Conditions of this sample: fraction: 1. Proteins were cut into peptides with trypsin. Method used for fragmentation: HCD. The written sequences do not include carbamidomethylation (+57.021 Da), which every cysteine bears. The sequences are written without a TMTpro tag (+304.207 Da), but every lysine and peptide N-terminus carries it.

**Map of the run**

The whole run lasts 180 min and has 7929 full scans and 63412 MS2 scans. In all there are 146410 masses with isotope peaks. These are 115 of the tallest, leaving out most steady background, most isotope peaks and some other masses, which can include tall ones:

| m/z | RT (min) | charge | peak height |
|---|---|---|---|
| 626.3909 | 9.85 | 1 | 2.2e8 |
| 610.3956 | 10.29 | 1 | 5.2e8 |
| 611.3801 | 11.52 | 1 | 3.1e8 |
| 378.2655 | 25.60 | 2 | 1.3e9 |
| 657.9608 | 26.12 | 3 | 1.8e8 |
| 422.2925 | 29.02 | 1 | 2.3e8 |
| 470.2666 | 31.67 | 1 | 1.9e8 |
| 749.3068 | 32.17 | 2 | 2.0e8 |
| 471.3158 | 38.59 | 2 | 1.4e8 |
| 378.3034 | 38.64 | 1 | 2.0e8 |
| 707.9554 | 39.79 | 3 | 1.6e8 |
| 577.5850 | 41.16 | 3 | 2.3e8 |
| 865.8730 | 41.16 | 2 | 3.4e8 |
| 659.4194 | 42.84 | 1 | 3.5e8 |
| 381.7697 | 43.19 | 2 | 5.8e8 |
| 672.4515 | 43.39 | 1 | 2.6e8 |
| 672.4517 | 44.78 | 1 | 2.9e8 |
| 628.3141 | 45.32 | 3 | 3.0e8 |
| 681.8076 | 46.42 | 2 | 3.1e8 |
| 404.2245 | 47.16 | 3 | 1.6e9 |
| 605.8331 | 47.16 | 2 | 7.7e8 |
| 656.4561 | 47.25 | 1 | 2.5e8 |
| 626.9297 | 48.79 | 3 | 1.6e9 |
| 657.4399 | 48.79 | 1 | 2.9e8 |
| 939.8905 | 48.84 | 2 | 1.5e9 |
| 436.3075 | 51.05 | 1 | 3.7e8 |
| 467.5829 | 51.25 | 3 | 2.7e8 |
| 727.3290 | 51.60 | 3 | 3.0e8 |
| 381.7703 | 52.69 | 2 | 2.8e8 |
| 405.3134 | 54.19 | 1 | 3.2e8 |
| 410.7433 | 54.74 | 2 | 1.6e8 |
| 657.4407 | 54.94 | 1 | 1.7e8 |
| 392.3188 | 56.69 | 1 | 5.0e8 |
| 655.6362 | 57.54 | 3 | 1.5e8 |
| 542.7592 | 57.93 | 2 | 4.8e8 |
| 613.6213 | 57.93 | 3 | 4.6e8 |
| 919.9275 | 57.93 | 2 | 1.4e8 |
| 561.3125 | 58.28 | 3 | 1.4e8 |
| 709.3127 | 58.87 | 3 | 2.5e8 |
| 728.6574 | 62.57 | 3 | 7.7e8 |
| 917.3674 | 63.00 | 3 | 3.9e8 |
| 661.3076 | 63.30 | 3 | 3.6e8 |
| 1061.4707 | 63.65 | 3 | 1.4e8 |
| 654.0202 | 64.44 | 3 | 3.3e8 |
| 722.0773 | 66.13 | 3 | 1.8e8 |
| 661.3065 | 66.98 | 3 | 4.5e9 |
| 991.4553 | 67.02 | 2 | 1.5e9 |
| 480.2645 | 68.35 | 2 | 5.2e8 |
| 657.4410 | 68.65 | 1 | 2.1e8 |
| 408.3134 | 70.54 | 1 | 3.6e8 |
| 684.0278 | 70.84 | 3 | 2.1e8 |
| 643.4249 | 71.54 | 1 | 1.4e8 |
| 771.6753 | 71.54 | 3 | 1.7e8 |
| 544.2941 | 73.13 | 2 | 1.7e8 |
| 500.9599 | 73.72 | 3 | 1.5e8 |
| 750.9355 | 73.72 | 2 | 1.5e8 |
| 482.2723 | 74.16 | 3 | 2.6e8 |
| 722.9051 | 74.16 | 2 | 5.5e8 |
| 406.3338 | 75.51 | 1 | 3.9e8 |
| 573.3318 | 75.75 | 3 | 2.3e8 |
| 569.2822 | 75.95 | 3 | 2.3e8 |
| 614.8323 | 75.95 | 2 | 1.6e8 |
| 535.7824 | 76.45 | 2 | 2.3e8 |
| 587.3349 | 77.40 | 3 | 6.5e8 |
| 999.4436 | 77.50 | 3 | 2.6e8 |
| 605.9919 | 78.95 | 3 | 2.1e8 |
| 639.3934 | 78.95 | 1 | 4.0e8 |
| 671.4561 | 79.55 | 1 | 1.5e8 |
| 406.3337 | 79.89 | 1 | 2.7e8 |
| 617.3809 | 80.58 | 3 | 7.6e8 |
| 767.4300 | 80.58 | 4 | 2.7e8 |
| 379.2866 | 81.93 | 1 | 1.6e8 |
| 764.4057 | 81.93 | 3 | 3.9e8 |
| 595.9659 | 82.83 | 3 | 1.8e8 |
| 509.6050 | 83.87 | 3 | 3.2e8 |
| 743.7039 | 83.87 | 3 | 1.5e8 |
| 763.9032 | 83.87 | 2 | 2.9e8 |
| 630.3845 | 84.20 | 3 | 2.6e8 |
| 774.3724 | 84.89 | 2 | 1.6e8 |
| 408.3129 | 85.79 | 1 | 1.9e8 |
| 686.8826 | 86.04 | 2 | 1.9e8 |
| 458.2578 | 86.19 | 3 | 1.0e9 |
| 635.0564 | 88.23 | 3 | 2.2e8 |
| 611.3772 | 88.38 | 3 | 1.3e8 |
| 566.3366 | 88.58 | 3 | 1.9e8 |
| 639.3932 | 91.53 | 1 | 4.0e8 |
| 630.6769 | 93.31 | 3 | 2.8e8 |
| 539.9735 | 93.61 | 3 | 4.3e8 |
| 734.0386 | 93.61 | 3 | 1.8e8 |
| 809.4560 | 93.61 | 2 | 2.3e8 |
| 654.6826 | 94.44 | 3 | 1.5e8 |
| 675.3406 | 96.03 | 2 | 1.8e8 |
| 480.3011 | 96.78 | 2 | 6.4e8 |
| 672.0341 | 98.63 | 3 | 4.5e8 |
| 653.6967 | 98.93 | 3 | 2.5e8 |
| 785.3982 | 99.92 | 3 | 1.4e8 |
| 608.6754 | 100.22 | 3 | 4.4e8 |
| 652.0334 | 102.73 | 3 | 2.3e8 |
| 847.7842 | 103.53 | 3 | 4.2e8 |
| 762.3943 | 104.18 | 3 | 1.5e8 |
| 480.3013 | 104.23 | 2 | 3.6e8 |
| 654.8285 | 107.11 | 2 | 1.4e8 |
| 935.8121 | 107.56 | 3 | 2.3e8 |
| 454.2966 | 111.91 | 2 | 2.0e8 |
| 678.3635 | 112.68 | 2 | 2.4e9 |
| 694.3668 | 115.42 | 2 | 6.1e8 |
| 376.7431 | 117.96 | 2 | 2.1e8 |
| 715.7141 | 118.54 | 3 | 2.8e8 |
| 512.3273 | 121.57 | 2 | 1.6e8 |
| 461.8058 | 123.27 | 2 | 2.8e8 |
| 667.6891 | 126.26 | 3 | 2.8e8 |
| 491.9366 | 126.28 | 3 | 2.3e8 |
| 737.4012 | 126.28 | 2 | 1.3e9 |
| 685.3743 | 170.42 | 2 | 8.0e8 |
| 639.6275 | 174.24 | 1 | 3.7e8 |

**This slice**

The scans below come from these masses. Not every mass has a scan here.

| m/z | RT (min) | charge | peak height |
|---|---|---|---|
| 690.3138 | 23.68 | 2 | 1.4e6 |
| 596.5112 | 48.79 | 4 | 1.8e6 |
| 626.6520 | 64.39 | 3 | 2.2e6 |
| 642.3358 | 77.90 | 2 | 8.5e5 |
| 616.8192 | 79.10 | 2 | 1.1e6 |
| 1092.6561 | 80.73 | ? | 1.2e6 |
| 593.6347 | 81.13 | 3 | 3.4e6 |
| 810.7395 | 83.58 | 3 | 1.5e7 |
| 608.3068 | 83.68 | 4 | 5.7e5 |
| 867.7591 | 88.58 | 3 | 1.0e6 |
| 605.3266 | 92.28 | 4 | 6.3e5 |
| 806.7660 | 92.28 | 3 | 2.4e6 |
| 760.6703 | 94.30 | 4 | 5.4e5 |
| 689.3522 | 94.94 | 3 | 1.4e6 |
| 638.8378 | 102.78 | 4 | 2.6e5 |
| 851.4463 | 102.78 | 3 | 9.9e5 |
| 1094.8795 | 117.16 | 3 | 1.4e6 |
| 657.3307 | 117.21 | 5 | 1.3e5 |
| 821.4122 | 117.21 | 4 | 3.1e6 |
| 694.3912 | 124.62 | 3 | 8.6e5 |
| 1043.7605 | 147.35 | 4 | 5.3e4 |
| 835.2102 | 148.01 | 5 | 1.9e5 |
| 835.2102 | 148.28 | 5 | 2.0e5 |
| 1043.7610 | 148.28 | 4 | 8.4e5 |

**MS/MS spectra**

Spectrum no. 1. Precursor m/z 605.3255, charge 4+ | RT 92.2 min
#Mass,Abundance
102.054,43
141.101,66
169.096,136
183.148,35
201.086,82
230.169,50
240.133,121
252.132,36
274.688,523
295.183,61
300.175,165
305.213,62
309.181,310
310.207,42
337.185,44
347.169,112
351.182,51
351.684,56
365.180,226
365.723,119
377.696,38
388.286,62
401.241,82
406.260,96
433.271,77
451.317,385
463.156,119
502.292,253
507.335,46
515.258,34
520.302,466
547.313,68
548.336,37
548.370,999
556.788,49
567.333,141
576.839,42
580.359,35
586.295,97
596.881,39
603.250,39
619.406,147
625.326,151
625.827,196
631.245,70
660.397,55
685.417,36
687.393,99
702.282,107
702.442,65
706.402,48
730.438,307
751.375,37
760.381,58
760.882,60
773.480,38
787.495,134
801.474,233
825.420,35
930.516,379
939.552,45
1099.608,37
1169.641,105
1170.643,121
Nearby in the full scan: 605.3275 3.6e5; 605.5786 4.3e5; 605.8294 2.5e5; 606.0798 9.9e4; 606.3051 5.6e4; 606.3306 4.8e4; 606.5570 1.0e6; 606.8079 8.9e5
Interpretation: GASPLAEPAAPPST(ph)PAAPK
Posterior probability: 70%
Could also be: GASPLAEPAAPPS(ph)TPAAPK, probability 30%
The peaks do not settle the modification site.
Fragment ions for the leading candidate:
  102.054 E immonium
  141.101 internal PA-CO
  169.096 internal PA
  201.086 internal AE
  240.133 internal PAA
  274.688 y2^2
  305.213 intact tag
  310.207 y3^2
  337.185 internal PAAP
  433.271 b2
  451.317 y1
  463.156 internal PPST(ph)
  502.292 b3-H2O
  520.302 b3
  548.370 y2
  619.406 y3
  625.326 y9^2
  625.827 y9^2 iso1
  631.245 internal PPST(ph)PA
  702.442 a5
  730.438 b5
  773.480 a6
  787.495 y5
  801.474 b6
  930.516 b7
  1169.641 b10
  1170.643 b10 iso1

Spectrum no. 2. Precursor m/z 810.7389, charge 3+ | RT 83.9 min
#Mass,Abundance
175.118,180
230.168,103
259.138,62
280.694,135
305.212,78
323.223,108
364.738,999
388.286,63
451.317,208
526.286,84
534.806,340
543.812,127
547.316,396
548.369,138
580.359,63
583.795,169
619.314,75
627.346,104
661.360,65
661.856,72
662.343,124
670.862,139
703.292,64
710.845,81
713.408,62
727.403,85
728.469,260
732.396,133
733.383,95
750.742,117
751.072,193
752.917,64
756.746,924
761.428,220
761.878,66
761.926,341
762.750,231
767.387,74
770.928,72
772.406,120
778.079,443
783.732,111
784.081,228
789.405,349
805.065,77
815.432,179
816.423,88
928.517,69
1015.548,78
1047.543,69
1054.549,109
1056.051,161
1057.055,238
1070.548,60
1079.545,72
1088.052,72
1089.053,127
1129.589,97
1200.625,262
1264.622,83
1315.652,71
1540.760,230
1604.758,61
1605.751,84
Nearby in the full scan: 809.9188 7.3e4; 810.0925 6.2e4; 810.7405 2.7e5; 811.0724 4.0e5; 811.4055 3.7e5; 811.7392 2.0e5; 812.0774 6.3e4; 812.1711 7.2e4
Interpretation: VRVS(ph)PQDANSLM(ox)ANGTLTR
Posterior probability: 98%
Fragment ions:
  175.118 y1
  259.138 y2-NH3
  280.694 b2^2
  305.212 intact tag
  364.738 b4-H3PO4^2
  526.286 b6^2
  534.806 b7-H3PO4^2
  547.316 y5
  583.795 b7^2
  619.314 b8^2
  627.346 b9-H3PO4^2
  661.360 y6
  670.862 b10-H3PO4^2
  710.845 b10-H2O^2
  727.403 b11-H3PO4^2
  728.469 b4-H3PO4
  732.396 y7
  767.387 b11-H2O^2
  778.079 precursor-H3PO4^3
  789.405 precursor-CH4SO^3
  805.065 precursor-NH3^3
  815.432 y8-CH4SO
  928.517 y9-CH4SO
  1015.548 y10-CH4SO
  1079.545 y10
  1129.589 y11-CH4SO
  1200.625 y12-CH4SO
  1264.622 y12
  1315.652 y13-CH4SO
  1540.760 y15-CH4SO
  1604.758 y15
  1605.751 y15 iso1

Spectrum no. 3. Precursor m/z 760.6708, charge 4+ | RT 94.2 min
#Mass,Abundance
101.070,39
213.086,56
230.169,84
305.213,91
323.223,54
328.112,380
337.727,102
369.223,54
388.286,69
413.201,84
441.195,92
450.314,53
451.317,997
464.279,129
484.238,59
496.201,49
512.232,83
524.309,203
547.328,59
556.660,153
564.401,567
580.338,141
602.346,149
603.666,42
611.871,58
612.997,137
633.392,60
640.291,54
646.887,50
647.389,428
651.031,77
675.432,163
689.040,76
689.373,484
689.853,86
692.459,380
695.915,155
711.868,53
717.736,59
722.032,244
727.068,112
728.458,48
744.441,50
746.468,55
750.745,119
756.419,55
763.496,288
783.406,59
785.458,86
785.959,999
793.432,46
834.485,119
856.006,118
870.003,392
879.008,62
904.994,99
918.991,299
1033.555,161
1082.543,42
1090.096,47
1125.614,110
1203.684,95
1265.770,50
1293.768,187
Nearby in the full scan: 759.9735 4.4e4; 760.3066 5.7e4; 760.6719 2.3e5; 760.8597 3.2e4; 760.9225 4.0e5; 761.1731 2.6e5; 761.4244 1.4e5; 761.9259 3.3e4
Interpretation: KREEAAPPT(ph)PAPDDLAQLK
Posterior probability: 99%
Fragment ions:
  101.070 Q immonium
  213.086 internal PD
  305.213 intact tag
  328.112 internal PDD
  441.195 internal PDDL
  451.317 y1
  464.279 b7^3
  496.201 internal PAPDD
  512.232 internal PDDLA
  564.401 y2
  602.346 y8^2
  611.871 b5^2
  612.997 b11^3
  640.291 internal PDDLAQ
  647.389 b6^2
  675.432 y3-NH3
  692.459 y3
  695.915 b7^2
  722.032 b14^3
  744.441 b8^2
  746.468 y4-NH3
  756.419 precursor-NH3^4
  763.496 y4
  783.406 b16^3
  785.959 b9-H3PO4^2
  834.485 b10-H3PO4^2
  870.003 b11-H3PO4^2
  918.991 b11^2
  1033.555 b14-H3PO4^2
  1082.543 b14^2
  1090.096 b15-H3PO4^2
  1125.614 b16-H3PO4^2
  1203.684 y8
  1265.770 a6
  1293.768 b6

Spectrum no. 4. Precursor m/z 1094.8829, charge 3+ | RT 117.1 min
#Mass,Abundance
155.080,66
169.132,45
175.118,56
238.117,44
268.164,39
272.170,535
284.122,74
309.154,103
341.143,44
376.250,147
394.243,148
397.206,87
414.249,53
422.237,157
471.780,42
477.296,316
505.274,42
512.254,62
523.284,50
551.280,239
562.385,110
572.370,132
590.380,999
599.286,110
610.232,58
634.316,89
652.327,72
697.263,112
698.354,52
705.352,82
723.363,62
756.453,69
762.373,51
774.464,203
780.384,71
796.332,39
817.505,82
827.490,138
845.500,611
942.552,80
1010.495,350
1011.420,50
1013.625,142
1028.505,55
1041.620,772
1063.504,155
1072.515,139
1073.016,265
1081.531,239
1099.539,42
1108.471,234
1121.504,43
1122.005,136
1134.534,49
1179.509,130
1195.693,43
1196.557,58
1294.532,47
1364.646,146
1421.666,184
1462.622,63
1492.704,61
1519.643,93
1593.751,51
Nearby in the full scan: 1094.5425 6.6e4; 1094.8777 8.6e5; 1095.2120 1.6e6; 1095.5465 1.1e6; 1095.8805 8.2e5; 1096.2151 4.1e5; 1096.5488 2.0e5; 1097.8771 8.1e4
Interpretation: ATLPSAPVPGPGLETAGPADAPSGAVSGGGS(ph)PR
Posterior probability: 98%
Fragment ions:
  155.080 internal PG
  175.118 y1
  268.164 internal APV
  272.170 y2
  284.122 internal PAD
  309.154 internal PGPG
  341.143 internal GPAD
  376.250 b1
  397.206 internal PGLE
  422.237 internal PGPGL
  477.296 b2
  505.274 internal PVPGPG
  512.254 y6-H3PO4
  551.280 internal PGPGLE
  562.385 a3
  572.370 b3-H2O
  590.380 b3
  599.286 y7-H3PO4
  610.232 y6
  697.263 y7
  698.354 y8-H3PO4
  756.453 b5-H2O
  774.464 b5
  796.332 y8
  817.505 a6
  827.490 b6-H2O
  845.500 b6
  942.552 b7
  1010.495 y12-H3PO4
  1011.420 y11
  1013.625 a8
  1041.620 b8
  1072.515 y25-H3PO4^2
  1073.016 y25-H3PO4^2 iso1
  1081.531 y13-H3PO4
  1108.471 y12
  1121.504 y25^2
  1179.509 y13
  1195.693 b10
  1196.557 y14-H3PO4
  1294.532 y14
  1364.646 y16-H3PO4
  1421.666 y17-H3PO4
  1462.622 y16
  1492.704 y18-H3PO4
  1519.643 y17
  1593.751 y19-H3PO4

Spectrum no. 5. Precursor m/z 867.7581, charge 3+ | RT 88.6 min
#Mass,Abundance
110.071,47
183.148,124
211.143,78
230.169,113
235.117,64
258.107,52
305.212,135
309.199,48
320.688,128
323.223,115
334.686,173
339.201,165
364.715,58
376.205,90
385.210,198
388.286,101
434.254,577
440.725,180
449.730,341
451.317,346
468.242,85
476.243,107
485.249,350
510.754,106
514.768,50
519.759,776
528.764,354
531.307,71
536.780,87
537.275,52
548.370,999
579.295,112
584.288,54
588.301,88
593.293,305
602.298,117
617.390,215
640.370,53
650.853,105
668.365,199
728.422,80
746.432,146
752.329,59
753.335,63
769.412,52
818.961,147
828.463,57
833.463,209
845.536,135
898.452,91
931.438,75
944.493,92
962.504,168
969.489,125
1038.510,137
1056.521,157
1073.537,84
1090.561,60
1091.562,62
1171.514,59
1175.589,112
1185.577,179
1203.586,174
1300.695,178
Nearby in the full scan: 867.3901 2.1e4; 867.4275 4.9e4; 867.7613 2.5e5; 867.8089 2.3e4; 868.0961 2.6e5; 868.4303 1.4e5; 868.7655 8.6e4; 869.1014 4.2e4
Interpretation: EPHTEASFPLQESES(ph)PK
Posterior probability: 99%
Fragment ions:
  110.071 H immonium
  183.148 internal PL-CO
  211.143 internal PL
  235.117 internal PH
  258.107 internal QE
  305.212 intact tag
  309.199 y3-H3PO4^2
  334.686 b3^2
  339.201 internal PLQ
  376.205 b4-H2O^2
  385.210 b4^2
  434.254 b1
  440.725 b5-H2O^2
  449.730 b5^2
  451.317 y1
  468.242 internal PLQE
  476.243 b6-H2O^2
  485.249 b6^2
  519.759 b7-H2O^2
  528.764 b7^2
  531.307 b2
  548.370 y2
  593.293 b8-H2O^2
  602.298 b8^2
  617.390 y3-H3PO4
  640.370 a3
  650.853 y9-H3PO4^2
  668.365 b3
  746.432 y4-H3PO4
  769.412 b4
  833.463 y5-H3PO4
  898.452 b5
  931.438 y5
  962.504 y6-H3PO4
  969.489 b6
  1038.510 b7-H2O
  1056.521 b7
  1090.561 y7-H3PO4
  1091.562 y7-H3PO4 iso1
  1171.514 y7-NH3
  1175.589 a8
  1185.577 b8-H2O
  1203.586 b8
  1300.695 y9-H3PO4

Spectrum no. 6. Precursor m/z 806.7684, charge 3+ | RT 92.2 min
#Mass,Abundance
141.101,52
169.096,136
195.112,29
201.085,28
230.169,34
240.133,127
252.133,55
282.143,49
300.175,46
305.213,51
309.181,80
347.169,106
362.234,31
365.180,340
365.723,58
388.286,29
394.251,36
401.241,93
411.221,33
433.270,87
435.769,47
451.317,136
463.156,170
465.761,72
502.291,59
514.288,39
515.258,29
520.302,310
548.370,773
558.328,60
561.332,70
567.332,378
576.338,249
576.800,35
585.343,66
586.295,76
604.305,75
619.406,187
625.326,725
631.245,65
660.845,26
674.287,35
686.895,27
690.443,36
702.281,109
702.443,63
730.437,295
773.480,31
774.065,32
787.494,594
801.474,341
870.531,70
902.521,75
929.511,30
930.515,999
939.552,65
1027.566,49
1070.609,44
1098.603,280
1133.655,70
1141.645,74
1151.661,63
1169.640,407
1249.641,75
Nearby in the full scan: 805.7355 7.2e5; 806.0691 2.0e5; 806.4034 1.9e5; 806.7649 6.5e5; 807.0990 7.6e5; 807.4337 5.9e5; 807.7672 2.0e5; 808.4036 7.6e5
Interpretation: GASPLAEPAAPPST(ph)PAAPK
Posterior probability: 95%
Fragment ions:
  141.101 internal PA-CO
  169.096 internal PA
  195.112 internal PP
  201.085 internal AE
  240.133 internal PAA
  282.143 internal PPS
  305.213 intact tag
  362.234 b1
  394.251 y5^2
  411.221 internal PLAE
  433.270 b2
  435.769 y6-H3PO4^2
  451.317 y1
  463.156 internal PPST(ph)
  502.291 b3-H2O
  520.302 b3
  548.370 y2
  576.338 y9-H3PO4^2
  576.800 y8^2
  619.406 y3
  625.326 y9^2
  631.245 internal PPST(ph)PA
  660.845 y10^2
  690.443 y4
  702.443 a5
  730.437 b5
  773.480 a6
  787.494 y5
  801.474 b6
  870.531 y6-H3PO4
  902.521 a7
  930.515 b7
  1027.566 b8
  1070.609 a9
  1098.603 b9
  1141.645 a10
  1151.661 y9-H3PO4
  1169.640 b10
  1249.641 y9

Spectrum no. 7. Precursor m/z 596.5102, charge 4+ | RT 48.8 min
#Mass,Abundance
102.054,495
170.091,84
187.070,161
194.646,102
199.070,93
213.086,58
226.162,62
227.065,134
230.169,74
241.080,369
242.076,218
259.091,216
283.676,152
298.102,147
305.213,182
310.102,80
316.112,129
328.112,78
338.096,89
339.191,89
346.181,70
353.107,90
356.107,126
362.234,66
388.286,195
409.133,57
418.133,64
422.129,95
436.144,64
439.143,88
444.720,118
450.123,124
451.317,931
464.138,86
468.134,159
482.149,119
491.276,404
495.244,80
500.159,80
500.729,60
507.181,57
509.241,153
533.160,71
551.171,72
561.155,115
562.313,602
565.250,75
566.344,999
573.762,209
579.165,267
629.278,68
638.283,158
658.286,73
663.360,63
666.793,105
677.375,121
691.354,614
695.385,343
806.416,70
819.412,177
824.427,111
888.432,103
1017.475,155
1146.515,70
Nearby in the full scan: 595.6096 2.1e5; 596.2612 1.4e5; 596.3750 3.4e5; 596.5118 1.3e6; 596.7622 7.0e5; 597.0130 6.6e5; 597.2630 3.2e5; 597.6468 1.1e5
Interpretation: GEAEQS(ph)EEEADEEDK
Posterior probability: 65%
Could also be: GEAEQS(ph)EEEGEEEDK, probability 25%
More than one peptide fits the precursor and some of the fragments.
Fragment ions for the leading candidate:
  102.054 E immonium
  187.070 internal AD
  226.162 y1^2
  241.080 internal EE-H2O
  259.091 internal EE
  283.676 y2^2
  298.102 internal EAD-H2O
  305.213 intact tag
  316.112 internal EAD
  339.191 y3-H2O^2
  362.234 b1
  451.317 y1
  491.276 b2
  562.313 b3
  566.344 y2
  663.360 a4
  677.375 y3-H2O
  691.354 b4
  695.385 y3
  806.416 y4-H2O
  819.412 b5
  824.427 y4
  888.432 b6-H3PO4
  1017.475 b7-H3PO4
  1146.515 b8-H3PO4

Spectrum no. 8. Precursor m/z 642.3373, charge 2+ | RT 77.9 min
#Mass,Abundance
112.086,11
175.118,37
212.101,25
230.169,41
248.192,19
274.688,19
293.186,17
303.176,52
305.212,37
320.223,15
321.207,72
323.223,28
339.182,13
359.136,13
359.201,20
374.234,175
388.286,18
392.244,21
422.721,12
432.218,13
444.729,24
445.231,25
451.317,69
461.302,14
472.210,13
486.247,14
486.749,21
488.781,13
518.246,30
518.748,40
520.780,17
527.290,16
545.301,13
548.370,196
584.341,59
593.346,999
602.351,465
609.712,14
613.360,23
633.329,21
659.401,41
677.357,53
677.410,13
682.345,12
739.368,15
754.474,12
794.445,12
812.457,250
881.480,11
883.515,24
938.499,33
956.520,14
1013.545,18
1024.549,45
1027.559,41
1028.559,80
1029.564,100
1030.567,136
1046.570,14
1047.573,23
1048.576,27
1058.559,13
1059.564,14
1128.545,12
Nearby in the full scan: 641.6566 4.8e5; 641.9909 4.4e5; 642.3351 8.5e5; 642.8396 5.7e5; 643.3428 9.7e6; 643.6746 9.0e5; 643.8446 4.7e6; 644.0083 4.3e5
Interpretation: S(ph)PLGLEAGR
Posterior probability: 99%
Fragment ions:
  112.086 R-NH3 immonium
  175.118 y1
  303.176 y3
  305.212 intact tag
  432.218 y4
  472.210 b1
  527.290 y5-H2O
  545.301 y5
  593.346 precursor-H3PO4^2
  633.329 precursor-H2O^2
  682.345 b3
  739.368 b4
  754.474 b5-H3PO4
  794.445 y8-H2O
  812.457 y8
  883.515 b6-H3PO4

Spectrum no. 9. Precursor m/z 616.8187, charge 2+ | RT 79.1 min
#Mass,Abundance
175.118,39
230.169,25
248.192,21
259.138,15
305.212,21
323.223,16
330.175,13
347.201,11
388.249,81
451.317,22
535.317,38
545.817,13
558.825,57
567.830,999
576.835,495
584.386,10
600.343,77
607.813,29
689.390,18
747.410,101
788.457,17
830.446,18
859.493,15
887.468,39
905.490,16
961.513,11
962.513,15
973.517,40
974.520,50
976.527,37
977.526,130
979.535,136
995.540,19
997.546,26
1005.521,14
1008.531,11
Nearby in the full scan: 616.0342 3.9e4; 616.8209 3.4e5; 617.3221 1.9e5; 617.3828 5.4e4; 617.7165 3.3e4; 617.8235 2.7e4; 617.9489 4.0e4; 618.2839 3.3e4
Interpretation: T(ph)FPGVATR
Posterior probability: 99%
Fragment ions:
  175.118 y1
  259.138 y2-NH3
  305.212 intact tag
  330.175 y3-NH3
  347.201 y3
  535.317 b2-H3PO4
  567.830 precursor-H3PO4^2
  600.343 y6
  607.813 precursor-H2O^2
  689.390 b4-H3PO4
  747.410 y7
  788.457 b5-H3PO4
  859.493 b6-H3PO4

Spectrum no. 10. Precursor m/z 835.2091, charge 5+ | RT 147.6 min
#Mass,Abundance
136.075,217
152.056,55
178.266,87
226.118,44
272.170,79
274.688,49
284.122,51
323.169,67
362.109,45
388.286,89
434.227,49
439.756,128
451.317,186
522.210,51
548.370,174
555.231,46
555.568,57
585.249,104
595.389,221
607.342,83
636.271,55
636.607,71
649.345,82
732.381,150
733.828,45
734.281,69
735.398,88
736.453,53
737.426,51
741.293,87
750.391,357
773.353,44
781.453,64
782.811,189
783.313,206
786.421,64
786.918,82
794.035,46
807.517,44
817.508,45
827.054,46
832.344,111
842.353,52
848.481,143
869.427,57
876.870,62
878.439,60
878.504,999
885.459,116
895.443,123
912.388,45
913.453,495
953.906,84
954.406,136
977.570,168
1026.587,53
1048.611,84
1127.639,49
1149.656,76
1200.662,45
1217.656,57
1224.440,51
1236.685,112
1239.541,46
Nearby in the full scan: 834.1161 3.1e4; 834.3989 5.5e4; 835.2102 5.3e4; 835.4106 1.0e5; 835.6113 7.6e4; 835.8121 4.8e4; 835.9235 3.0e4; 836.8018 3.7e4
Interpretation: ETGGTYPPS(ph)PPPHSS(ph)PTPAATVAATVSTAVPGEPLLPR
Posterior probability: 30%
Could also be: ETGGTYPPS(ph)PPPHSSPT(ph)PAATVAATVSTAVPGEPLLPR, probability 15%; ETGGTYPPSPPPHSS(ph)PT(ph)PAATVAATVSTAVPGEPLLPR, probability 10%; ETGGTYPPS(ph)PPPHS(ph)SPTPAATVAATVSTAVPGEPLLPR, probability 5%; another sequence or form, probability 40%
The peaks do not settle the modification site.
Fragment ions for the leading candidate:
  136.075 Y immonium
  272.170 y2
  284.122 internal PGE
  362.109 internal PPS(ph)
  439.756 y8^2
  595.389 y5
  607.342 internal PGEPLL
  649.345 b4
  732.381 b5-H2O
  750.391 b5
  781.453 y7
  878.504 y8
  885.459 a6
  895.443 b6-H2O
  913.453 b6
  977.570 y9
  1048.611 y10
  1149.656 y11
  1236.685 y12

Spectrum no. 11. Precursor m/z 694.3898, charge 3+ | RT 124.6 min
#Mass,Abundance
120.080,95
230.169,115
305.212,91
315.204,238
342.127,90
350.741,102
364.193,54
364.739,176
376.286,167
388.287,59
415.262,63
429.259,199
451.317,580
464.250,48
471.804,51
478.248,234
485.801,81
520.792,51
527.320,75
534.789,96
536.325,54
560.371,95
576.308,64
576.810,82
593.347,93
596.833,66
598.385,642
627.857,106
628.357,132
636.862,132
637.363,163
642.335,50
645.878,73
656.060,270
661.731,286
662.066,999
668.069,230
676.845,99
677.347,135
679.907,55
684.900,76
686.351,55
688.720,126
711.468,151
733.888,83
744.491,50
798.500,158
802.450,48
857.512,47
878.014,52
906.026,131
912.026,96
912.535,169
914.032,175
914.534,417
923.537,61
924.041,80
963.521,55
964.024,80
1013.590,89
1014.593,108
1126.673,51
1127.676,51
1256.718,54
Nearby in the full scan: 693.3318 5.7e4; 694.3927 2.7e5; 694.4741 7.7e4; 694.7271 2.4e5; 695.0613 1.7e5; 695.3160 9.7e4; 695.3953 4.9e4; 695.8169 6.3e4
Interpretation: RVS(ph)VELTNSLFK
Posterior probability: 99%
Fragment ions:
  120.080 F immonium
  305.212 intact tag
  315.204 b3-H3PO4^2
  364.193 b3^2
  364.739 b4-H3PO4^2
  429.259 b5-H3PO4^2
  451.317 y1
  478.248 b5^2
  485.801 b6-H3PO4^2
  534.789 b6^2
  536.325 b7-H3PO4^2
  576.308 b7-H2O^2
  576.810 b7-H2O^2 iso1
  593.347 b8-H3PO4^2
  598.385 y2
  628.357 y8^2
  636.862 b9-H3PO4^2
  637.363 b9-H3PO4^2 iso1
  642.335 b8^2
  661.731 precursor-H3PO4^3
  676.845 b9-H2O^2
  677.347 b9-H2O^2 iso1
  688.720 precursor-NH3^3
  711.468 y3
  798.500 y4
  857.512 b5-H3PO4
  912.535 y5
  1013.590 y6
  1014.593 y6 iso1
  1126.673 y7
  1127.676 y7 iso1

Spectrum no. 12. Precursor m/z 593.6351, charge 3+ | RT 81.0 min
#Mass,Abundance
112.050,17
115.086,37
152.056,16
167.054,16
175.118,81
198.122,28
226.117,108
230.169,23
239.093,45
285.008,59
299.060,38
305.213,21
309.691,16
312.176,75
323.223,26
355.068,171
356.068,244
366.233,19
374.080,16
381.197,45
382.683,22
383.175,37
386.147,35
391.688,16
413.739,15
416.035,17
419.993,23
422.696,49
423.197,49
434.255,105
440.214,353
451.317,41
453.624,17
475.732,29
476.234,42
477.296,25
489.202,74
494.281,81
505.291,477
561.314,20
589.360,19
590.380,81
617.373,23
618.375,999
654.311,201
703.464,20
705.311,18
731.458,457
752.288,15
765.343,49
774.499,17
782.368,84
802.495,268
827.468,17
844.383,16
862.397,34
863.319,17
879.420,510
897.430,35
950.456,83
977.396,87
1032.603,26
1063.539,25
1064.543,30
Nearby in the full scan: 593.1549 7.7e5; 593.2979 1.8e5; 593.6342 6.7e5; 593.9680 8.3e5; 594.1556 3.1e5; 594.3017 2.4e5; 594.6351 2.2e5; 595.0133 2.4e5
Interpretation: EAILAPQCLS(ph)HR
Posterior probability: 99%
Fragment ions:
  175.118 y1
  198.122 internal PQ-CO
  226.117 internal PQ
  305.213 intact tag
  312.176 y2
  381.197 y3-H3PO4
  386.147 internal PQC
  391.688 y6-H3PO4^2
  434.255 b1
  440.214 y7-H3PO4^2
  475.732 y8-H3PO4^2
  477.296 a2
  489.202 y7^2
  494.281 y4-H3PO4
  505.291 b2
  590.380 a3
  618.375 b3
  654.311 y5-H3PO4
  703.464 a4
  731.458 b4
  752.288 y5
  774.499 a5
  782.368 y6-H3PO4
  802.495 b5
  863.319 y6-NH3
  879.420 y7-H3PO4
  950.456 y8-H3PO4
  977.396 y7
  1063.539 y9-H3PO4
  1064.543 y9-H3PO4 iso1

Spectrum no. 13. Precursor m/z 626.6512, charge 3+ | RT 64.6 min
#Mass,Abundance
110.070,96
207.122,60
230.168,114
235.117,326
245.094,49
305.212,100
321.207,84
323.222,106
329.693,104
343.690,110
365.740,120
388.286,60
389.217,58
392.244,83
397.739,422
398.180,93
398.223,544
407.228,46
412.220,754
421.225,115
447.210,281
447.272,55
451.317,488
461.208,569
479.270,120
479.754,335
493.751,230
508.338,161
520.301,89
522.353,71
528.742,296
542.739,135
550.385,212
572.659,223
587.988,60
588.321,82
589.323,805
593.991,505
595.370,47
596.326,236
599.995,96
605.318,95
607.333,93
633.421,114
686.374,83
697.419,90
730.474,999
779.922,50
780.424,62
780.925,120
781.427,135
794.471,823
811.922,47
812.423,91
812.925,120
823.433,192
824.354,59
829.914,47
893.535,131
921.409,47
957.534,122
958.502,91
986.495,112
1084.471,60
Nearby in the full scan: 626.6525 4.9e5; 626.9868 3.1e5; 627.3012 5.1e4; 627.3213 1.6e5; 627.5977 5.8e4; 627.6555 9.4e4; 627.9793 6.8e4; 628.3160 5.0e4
Interpretation: SQS(ph)PHYPM(ox)VK
Posterior probability: 99%
Fragment ions:
  110.070 H immonium
  207.122 internal PH-CO
  235.117 internal PH
  245.094 internal PM(ox)
  305.212 intact tag
  365.740 y4-CH4SO^2
  392.244 b1
  397.739 y4^2
  398.180 internal PHY
  412.220 b5-H3PO4^2
  447.272 y5-CH4SO^2
  451.317 y1
  461.208 b5^2
  479.270 y5^2
  493.751 b6-H3PO4^2
  520.301 b2
  542.739 b6^2
  550.385 y2
  589.323 b3-H3PO4
  593.991 precursor-H3PO4^3
  596.326 y7^2
  605.318 precursor-CH4SO^3
  633.421 y3-CH4SO
  686.374 b4-H3PO4
  697.419 y3
  730.474 y4-CH4SO
  794.471 y4
  823.433 b5-H3PO4
  893.535 y5-CH4SO
  921.409 b5
  957.534 y5
  986.495 b6-H3PO4
  1084.471 b6

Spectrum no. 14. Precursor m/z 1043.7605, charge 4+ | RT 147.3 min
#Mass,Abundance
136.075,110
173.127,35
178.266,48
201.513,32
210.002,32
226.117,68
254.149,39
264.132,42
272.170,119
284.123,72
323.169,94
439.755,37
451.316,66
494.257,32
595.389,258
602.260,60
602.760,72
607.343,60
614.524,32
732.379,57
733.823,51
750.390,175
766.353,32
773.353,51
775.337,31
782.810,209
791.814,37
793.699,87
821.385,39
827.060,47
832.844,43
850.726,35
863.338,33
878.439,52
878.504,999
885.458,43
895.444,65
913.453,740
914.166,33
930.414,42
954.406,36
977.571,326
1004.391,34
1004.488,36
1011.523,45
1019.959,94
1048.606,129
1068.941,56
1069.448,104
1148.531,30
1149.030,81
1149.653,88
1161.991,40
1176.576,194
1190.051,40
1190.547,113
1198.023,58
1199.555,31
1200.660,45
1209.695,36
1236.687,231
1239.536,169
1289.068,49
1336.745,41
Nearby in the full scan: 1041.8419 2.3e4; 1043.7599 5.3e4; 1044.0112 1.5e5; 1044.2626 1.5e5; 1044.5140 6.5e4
Interpretation: ETGGTYPPS(ph)PPPHSS(ph)PTPAATVAATVSTAVPGEPLLPR
Posterior probability: 35%
Could also be: ETGGTYPPS(ph)PPPHSSPT(ph)PAATVAATVSTAVPGEPLLPR, probability 15%; ETGGTYPPSPPPHSS(ph)PT(ph)PAATVAATVSTAVPGEPLLPR, probability 10%; ETGGTYPPS(ph)PPPHS(ph)SPTPAATVAATVSTAVPGEPLLPR, probability 10%; another sequence or form, probability 30%
The peaks do not settle the modification site.
Fragment ions for the leading candidate:
  136.075 Y immonium
  254.149 internal VPG
  272.170 y2
  284.123 internal PGE
  439.755 y8^2
  494.257 internal PGEPL
  595.389 y5
  607.343 internal PGEPLL
  732.379 b5-H2O
  750.390 b5
  878.504 y8
  885.458 a6
  895.444 b6-H2O
  913.453 b6
  977.571 y9
  1048.606 y10
  1068.941 b17-H2O^2
  1069.448 b17-H2O^2 iso1
  1148.531 b20-H3PO4^2
  1149.030 b20-H3PO4^2 iso1
  1149.653 y11
  1161.991 b19^2
  1176.576 b9-H3PO4
  1236.687 y12

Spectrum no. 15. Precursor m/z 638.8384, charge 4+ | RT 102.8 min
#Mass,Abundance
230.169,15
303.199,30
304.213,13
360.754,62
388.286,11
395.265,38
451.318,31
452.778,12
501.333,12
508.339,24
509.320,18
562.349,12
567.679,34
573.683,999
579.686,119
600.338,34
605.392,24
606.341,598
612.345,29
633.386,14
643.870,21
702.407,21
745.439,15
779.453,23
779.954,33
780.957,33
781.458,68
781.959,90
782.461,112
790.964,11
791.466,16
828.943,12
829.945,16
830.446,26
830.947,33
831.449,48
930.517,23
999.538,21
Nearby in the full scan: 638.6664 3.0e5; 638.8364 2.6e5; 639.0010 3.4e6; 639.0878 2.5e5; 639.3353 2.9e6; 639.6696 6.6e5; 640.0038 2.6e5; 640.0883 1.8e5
Interpretation: LT(ph)PTPTHM(ox)PTILDEPGK
Posterior probability: 25%
Could also be: LTPT(ph)PTHM(ox)PTILDEPGK, probability 20%; another sequence or form, probability 55%
The peaks do not settle the modification site.
Fragment ions for the leading candidate:
  303.199 y3^2
  451.318 y1
  501.333 b2-H3PO4
  508.339 y2
  605.392 y3
  831.449 y5-H2O

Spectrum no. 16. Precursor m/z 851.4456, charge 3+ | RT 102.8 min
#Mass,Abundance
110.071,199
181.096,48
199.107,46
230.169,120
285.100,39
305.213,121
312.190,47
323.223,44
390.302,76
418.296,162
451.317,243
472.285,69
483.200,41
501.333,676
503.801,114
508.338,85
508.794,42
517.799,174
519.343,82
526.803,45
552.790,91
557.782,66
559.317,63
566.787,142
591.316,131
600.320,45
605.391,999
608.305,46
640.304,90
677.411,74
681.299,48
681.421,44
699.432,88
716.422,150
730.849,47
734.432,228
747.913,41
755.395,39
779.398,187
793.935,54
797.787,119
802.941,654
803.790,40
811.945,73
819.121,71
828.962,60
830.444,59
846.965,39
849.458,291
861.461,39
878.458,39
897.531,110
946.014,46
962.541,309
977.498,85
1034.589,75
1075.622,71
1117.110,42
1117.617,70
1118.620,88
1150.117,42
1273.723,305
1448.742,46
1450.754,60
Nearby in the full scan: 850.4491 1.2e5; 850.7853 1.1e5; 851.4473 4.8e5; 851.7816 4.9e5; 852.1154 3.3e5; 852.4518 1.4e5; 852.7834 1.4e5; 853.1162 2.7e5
Interpretation: LTPT(ph)PTHM(ox)PTILDEPGK
Posterior probability: 95%
Fragment ions:
  110.071 H immonium
  181.096 internal TP-H2O
  199.107 internal TP
  285.100 internal HM(ox)
  305.213 intact tag
  312.190 internal PTI
  390.302 a1
  418.296 b1
  451.317 y1
  483.200 internal PTHM(ox)
  501.333 b2-H2O
  508.338 y2
  517.799 b7-H3PO4^2
  519.343 b2
  557.782 b7-H2O^2
  566.787 b7^2
  591.316 b8-H3PO4^2
  605.391 y3
  640.304 b8^2
  681.299 internal PTHM(ox)PT
  699.432 b4-H3PO4
  716.422 y4-H2O
  734.432 y4
  779.398 b4-H2O
  849.458 y5
  878.458 y13^2
  897.531 b6-H3PO4
  962.541 y6
  977.498 b6-H2O
  1034.589 b7-H3PO4
  1075.622 y7
  1273.723 y9

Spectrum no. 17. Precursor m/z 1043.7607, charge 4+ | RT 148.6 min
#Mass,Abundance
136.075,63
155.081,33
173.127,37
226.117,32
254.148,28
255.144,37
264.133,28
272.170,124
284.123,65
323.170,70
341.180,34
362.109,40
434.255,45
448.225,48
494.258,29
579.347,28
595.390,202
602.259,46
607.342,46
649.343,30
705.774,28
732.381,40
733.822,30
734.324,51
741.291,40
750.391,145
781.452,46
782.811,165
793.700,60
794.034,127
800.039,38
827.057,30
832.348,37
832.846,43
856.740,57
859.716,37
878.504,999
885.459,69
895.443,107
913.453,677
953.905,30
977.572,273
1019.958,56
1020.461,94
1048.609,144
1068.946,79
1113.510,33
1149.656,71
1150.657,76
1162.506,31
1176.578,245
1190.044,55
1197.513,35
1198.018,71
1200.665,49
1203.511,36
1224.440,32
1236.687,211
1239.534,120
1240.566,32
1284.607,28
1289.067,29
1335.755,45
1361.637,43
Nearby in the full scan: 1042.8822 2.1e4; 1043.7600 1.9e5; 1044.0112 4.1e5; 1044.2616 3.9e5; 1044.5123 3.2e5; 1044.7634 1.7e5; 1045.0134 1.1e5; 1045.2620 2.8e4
Interpretation: ETGGTYPPS(ph)PPPHSS(ph)PTPAATVAATVSTAVPGEPLLPR
Posterior probability: 35%
Could also be: ETGGTYPPS(ph)PPPHSSPT(ph)PAATVAATVSTAVPGEPLLPR, probability 15%; ETGGTYPPSPPPHSS(ph)PT(ph)PAATVAATVSTAVPGEPLLPR, probability 10%; ETGGTYPPS(ph)PPPHS(ph)SPTPAATVAATVSTAVPGEPLLPR, probability 10%; another sequence or form, probability 30%
The peaks do not settle the modification site.
Fragment ions for the leading candidate:
  136.075 Y immonium
  155.081 internal PG
  254.148 internal VPG
  255.144 y2-NH3
  272.170 y2
  284.123 internal PGE
  341.180 internal TPAA
  362.109 internal PPS(ph)
  434.255 b1
  494.258 internal PGEPL
  595.390 y5
  607.342 internal PGEPLL
  649.343 b4
  732.381 b5-H2O
  750.391 b5
  781.452 y7
  878.504 y8
  885.459 a6
  895.443 b6-H2O
  913.453 b6
  977.572 y9
  1048.609 y10
  1068.946 b17-H2O^2
  1149.656 y11
  1150.657 y11 iso1
  1176.578 b9-H3PO4
  1197.513 b20^2
  1198.018 b20^2 iso1
  1236.687 y12
  1335.755 y13

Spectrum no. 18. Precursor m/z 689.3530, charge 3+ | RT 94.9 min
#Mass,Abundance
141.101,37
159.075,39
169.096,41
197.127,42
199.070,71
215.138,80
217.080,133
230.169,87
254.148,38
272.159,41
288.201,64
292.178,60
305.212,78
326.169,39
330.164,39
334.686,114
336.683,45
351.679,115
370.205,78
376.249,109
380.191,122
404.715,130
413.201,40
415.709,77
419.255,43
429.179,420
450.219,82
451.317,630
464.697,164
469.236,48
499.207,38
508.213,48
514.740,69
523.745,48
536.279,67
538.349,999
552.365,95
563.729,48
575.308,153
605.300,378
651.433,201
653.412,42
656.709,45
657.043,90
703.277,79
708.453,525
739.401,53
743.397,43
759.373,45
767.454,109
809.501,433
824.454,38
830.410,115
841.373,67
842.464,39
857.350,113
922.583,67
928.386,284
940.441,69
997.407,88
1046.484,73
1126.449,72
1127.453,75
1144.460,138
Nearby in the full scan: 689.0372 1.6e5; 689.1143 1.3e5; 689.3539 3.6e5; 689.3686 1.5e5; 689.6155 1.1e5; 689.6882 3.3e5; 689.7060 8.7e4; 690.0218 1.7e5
Interpretation: ACS(ph)PGASEITGLSK
Posterior probability: 99%
Fragment ions:
  159.075 internal AS
  197.127 internal IT-H2O
  199.070 internal SE-H2O
  215.138 internal IT
  217.080 internal SE
  254.148 internal ITG-H2O
  272.159 internal ITG
  305.212 intact tag
  330.164 internal SEI
  376.249 b1
  451.317 y1
  536.279 b2
  538.349 y2
  605.300 b3-H3PO4
  651.433 y3
  703.277 b3
  708.453 y4
  759.373 b5-H3PO4
  809.501 y5
  830.410 b6-H3PO4
  857.350 b5
  922.583 y6
  928.386 b6
  997.407 b7-H2O
  1046.484 b8-H3PO4
  1126.449 b8-H2O
  1127.453 b8-H2O iso1
  1144.460 b8

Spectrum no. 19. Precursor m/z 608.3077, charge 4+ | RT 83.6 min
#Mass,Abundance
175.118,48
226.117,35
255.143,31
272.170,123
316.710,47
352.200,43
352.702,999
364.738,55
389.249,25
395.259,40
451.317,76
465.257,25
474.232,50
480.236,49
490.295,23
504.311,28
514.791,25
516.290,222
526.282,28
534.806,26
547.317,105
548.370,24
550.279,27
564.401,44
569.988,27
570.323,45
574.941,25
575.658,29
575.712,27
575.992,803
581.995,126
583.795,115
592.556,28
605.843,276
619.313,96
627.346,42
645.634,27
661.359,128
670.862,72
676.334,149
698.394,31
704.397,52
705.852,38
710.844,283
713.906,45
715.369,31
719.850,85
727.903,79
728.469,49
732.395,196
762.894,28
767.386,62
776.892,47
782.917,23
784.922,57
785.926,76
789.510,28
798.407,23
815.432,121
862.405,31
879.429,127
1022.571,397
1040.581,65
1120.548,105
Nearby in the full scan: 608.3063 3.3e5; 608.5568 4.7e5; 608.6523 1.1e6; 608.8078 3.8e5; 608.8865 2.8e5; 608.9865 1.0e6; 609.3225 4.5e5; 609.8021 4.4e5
Same neutral mass as scan 2, at another charge and at about the same time. The peaks in common include scan 2's b6^2, b7^2, b8^2, y1, y5, y6 and y7.
Interpretation: VRVS(ph)PQDANSLM(ox)ANGTLTR
Posterior probability: 95%
Fragment ions:
  175.118 y1
  364.738 b4-H3PO4^2
  389.249 y3
  490.295 y4
  526.282 b6^2
  534.806 b7-H3PO4^2
  547.317 y5
  570.323 b8-H3PO4^2
  583.795 b7^2
  619.313 b8^2
  627.346 b9-H3PO4^2
  661.359 y6
  670.862 b10-H3PO4^2
  676.334 b9^2
  710.844 b10-H2O^2
  715.369 y7-NH3
  719.850 b10^2
  728.469 b4-H3PO4
  732.395 y7
  767.386 b11-H2O^2
  815.432 y8-CH4SO
  862.405 y8-NH3
  879.429 y8

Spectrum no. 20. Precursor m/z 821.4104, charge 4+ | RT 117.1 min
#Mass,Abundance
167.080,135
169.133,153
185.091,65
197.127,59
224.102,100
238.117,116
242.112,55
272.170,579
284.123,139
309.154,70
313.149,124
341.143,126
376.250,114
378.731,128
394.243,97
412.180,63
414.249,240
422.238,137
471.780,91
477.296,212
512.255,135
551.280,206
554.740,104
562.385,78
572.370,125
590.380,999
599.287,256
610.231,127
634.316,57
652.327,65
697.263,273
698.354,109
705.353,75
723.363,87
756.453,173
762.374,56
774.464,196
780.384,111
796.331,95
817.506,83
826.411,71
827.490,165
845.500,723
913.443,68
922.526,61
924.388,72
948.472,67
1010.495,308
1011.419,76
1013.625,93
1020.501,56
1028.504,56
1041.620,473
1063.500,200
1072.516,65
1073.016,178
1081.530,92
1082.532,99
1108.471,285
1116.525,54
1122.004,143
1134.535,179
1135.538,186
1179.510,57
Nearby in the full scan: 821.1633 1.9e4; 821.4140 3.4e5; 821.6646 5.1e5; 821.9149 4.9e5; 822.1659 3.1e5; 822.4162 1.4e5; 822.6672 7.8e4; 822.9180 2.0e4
Same neutral mass as scan 4, in a different charge state and at about the same time. Recurring here: scan 4's b8, y2, y6, y7, y8, y11, y12 and y13.
Interpretation: ATLPSAPVPGPGLETAGPADAPSGAVSGGGS(ph)PR
Posterior probability: 90%
Fragment ions:
  167.080 internal PS-H2O
  169.133 internal PV-CO
  185.091 internal PS
  197.127 internal PV
  224.102 internal PSG-H2O
  242.112 internal PSG
  272.170 y2
  284.123 internal PAD
  309.154 internal PGPG
  313.149 internal APSG
  341.143 internal GPAD
  376.250 b1
  422.238 internal PGPGL
  477.296 b2
  512.255 y6-H3PO4
  551.280 internal PGPGLE
  554.740 y12^2
  562.385 a3
  572.370 b3-H2O
  590.380 b3
  599.287 y7-H3PO4
  610.231 y6
  697.263 y7
  698.354 y8-H3PO4
  756.453 b5-H2O
  774.464 b5
  796.331 y8
  817.506 a6
  826.411 y10-H3PO4
  827.490 b6-H2O
  845.500 b6
  913.443 y11-H3PO4
  924.388 y10
  1010.495 y12-H3PO4
  1011.419 y11
  1013.625 a8
  1041.620 b8
  1072.516 y25-H3PO4^2
  1081.530 y13-H3PO4
  1082.532 y13-H3PO4 iso1
  1108.471 y12
  1179.510 y13

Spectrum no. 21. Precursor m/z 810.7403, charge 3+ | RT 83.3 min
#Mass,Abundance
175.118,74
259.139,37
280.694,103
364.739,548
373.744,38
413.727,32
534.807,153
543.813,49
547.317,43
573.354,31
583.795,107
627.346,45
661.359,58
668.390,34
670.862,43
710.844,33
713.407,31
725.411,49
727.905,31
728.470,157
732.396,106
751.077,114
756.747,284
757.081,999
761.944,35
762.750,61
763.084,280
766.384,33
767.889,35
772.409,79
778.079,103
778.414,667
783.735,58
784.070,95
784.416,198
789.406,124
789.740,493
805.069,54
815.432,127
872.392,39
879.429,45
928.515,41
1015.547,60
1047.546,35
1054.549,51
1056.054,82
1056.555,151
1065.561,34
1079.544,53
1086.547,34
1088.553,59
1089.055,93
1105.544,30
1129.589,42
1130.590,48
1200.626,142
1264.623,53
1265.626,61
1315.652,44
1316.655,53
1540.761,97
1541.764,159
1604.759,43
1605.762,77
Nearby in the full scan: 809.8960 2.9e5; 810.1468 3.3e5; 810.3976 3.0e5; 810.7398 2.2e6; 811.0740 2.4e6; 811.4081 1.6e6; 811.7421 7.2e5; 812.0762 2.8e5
Same neutral mass as scan 19, in a different charge state and at about the same time. The peaks in common include scan 19's b7^2, y1, y5, y6, y7 and y8.
Interpretation: VRVS(ph)PQDANSLM(ox)ANGTLTR
Posterior probability: 98%
Fragment ions:
  175.118 y1
  259.139 y2-NH3
  280.694 b2^2
  364.739 b4-H3PO4^2
  413.727 b4^2
  534.807 b7-H3PO4^2
  547.317 y5
  583.795 b7^2
  627.346 b9-H3PO4^2
  661.359 y6
  670.862 b10-H3PO4^2
  710.844 b10-H2O^2
  728.470 b4-H3PO4
  732.396 y7
  778.079 precursor-H3PO4^3
  789.406 precursor-CH4SO^3
  805.069 precursor-NH3^3
  815.432 y8-CH4SO
  879.429 y8
  928.515 y9-CH4SO
  1015.547 y10-CH4SO
  1079.544 y10
  1129.589 y11-CH4SO
  1130.590 y11-CH4SO iso1
  1200.626 y12-CH4SO
  1264.623 y12
  1265.626 y12 iso1
  1315.652 y13-CH4SO
  1316.655 y13-CH4SO iso1
  1540.761 y15-CH4SO
  1541.764 y15-CH4SO iso1
  1604.759 y15
  1605.762 y15 iso1

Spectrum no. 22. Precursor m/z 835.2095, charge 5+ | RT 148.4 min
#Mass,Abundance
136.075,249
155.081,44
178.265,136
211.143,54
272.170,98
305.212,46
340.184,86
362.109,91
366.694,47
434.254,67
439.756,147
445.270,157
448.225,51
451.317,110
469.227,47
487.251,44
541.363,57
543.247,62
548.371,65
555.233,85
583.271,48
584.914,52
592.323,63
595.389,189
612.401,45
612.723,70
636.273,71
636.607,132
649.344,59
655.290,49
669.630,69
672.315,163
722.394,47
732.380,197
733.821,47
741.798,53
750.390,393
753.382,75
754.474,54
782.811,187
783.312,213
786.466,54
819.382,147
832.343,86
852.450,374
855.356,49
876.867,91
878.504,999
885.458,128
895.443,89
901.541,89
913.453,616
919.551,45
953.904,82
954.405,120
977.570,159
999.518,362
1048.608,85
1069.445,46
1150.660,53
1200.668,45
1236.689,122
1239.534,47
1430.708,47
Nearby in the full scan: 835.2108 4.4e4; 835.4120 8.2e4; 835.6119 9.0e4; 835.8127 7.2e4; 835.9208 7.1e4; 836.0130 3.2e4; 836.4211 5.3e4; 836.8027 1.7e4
Interpretation: ETGGTYPPS(ph)PPPHSS(ph)PTPAATVAATVSTAVPGEPLLPR
Posterior probability: 35%
Could also be: ETGGTYPPS(ph)PPPHSSPT(ph)PAATVAATVSTAVPGEPLLPR, probability 15%; ETGGTYPPSPPPHSS(ph)PT(ph)PAATVAATVSTAVPGEPLLPR, probability 10%; ETGGTYPPS(ph)PPPHS(ph)SPTPAATVAATVSTAVPGEPLLPR, probability 10%; another sequence or form, probability 30%
The peaks do not settle the modification site.
Fragment ions for the leading candidate:
  136.075 Y immonium
  155.081 internal PG
  211.143 internal PL
  272.170 y2
  305.212 intact tag
  340.184 internal EPL
  362.109 internal PPS(ph)
  434.254 b1
  439.756 y8^2
  592.323 b3
  595.389 y5
  649.344 b4
  722.394 a5
  732.380 b5-H2O
  750.390 b5
  878.504 y8
  885.458 a6
  895.443 b6-H2O
  913.453 b6
  977.570 y9
  1048.608 y10
  1236.689 y12

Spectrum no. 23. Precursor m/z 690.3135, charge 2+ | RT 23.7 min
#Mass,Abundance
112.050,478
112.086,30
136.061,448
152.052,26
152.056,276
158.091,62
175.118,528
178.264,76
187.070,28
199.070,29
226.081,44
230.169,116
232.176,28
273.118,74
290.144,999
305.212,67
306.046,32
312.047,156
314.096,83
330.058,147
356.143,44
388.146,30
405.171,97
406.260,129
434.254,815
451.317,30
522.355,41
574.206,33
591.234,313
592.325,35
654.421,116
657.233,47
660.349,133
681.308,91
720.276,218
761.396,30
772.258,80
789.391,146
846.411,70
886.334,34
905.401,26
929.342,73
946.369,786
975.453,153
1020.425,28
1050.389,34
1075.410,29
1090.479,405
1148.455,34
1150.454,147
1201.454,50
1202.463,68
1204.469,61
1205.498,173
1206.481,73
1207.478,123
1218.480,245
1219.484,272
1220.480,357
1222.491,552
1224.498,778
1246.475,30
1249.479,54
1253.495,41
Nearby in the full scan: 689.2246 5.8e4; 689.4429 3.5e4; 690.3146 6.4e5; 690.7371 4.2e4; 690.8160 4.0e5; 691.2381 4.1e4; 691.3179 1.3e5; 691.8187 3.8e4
Interpretation: EPEEGEDDR
Posterior probability: 99%
Fragment ions:
  112.086 R-NH3 immonium
  158.091 y1-NH3
  175.118 y1
  187.070 internal EG
  273.118 y2-NH3
  290.144 y2
  305.212 intact tag
  356.143 internal PEE
  388.146 y3-NH3
  405.171 y3
  406.260 a1
  434.254 b1
  574.206 y5-NH3
  591.234 y5
  657.233 internal PEEGED
  660.349 b3
  681.308 precursor-H2O^2
  720.276 y6
  761.396 a4
  789.391 b4
  846.411 b5
  929.342 y8-NH3
  946.369 y8
  975.453 b6
  1090.479 b7
  1205.498 b8

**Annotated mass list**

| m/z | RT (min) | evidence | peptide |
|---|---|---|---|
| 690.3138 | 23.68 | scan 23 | EPEEGEDDR |
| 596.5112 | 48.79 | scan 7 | GEAEQS(ph)EEEADEEDK (uncertain) |
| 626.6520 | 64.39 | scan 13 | SQS(ph)PHYPM(ox)VK |
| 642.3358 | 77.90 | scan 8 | S(ph)PLGLEAGR |
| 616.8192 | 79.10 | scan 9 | T(ph)FPGVATR |
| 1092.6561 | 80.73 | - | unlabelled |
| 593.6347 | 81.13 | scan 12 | EAILAPQCLS(ph)HR |
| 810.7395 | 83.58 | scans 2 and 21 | VRVS(ph)PQDANSLM(ox)ANGTLTR |
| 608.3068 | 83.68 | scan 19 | VRVS(ph)PQDANSLM(ox)ANGTLTR |
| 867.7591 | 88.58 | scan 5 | EPHTEASFPLQESES(ph)PK |
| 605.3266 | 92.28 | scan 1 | GASPLAEPAAPPST(ph)PAAPK (site uncertain) |
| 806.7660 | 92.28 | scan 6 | GASPLAEPAAPPST(ph)PAAPK |
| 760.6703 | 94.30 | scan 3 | KREEAAPPT(ph)PAPDDLAQLK |
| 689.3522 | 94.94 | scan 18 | ACS(ph)PGASEITGLSK |
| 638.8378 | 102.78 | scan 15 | LT(ph)PTPTHM(ox)PTILDEPGK (only a guess) |
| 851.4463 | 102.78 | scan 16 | LTPT(ph)PTHM(ox)PTILDEPGK |
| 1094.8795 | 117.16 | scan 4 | ATLPSAPVPGPGLETAGPADAPSGAVSGGGS(ph)PR |
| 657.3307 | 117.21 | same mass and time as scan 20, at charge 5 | ATLPSAPVPGPGLETAGPADAPSGAVSGGGS(ph)PR |
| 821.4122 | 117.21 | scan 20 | ATLPSAPVPGPGLETAGPADAPSGAVSGGGS(ph)PR |
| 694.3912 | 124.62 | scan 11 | RVS(ph)VELTNSLFK |
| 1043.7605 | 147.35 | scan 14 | ETGGTYPPS(ph)PPPHSS(ph)PTPAATVAATVSTAVPGEPLLPR (only a guess) |
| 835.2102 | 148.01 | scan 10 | ETGGTYPPS(ph)PPPHSS(ph)PTPAATVAATVSTAVPGEPLLPR (only a guess) |
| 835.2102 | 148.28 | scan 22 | ETGGTYPPS(ph)PPPHSS(ph)PTPAATVAATVSTAVPGEPLLPR (only a guess) |
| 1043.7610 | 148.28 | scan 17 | ETGGTYPPS(ph)PPPHSS(ph)PTPAATVAATVSTAVPGEPLLPR (only a guess) |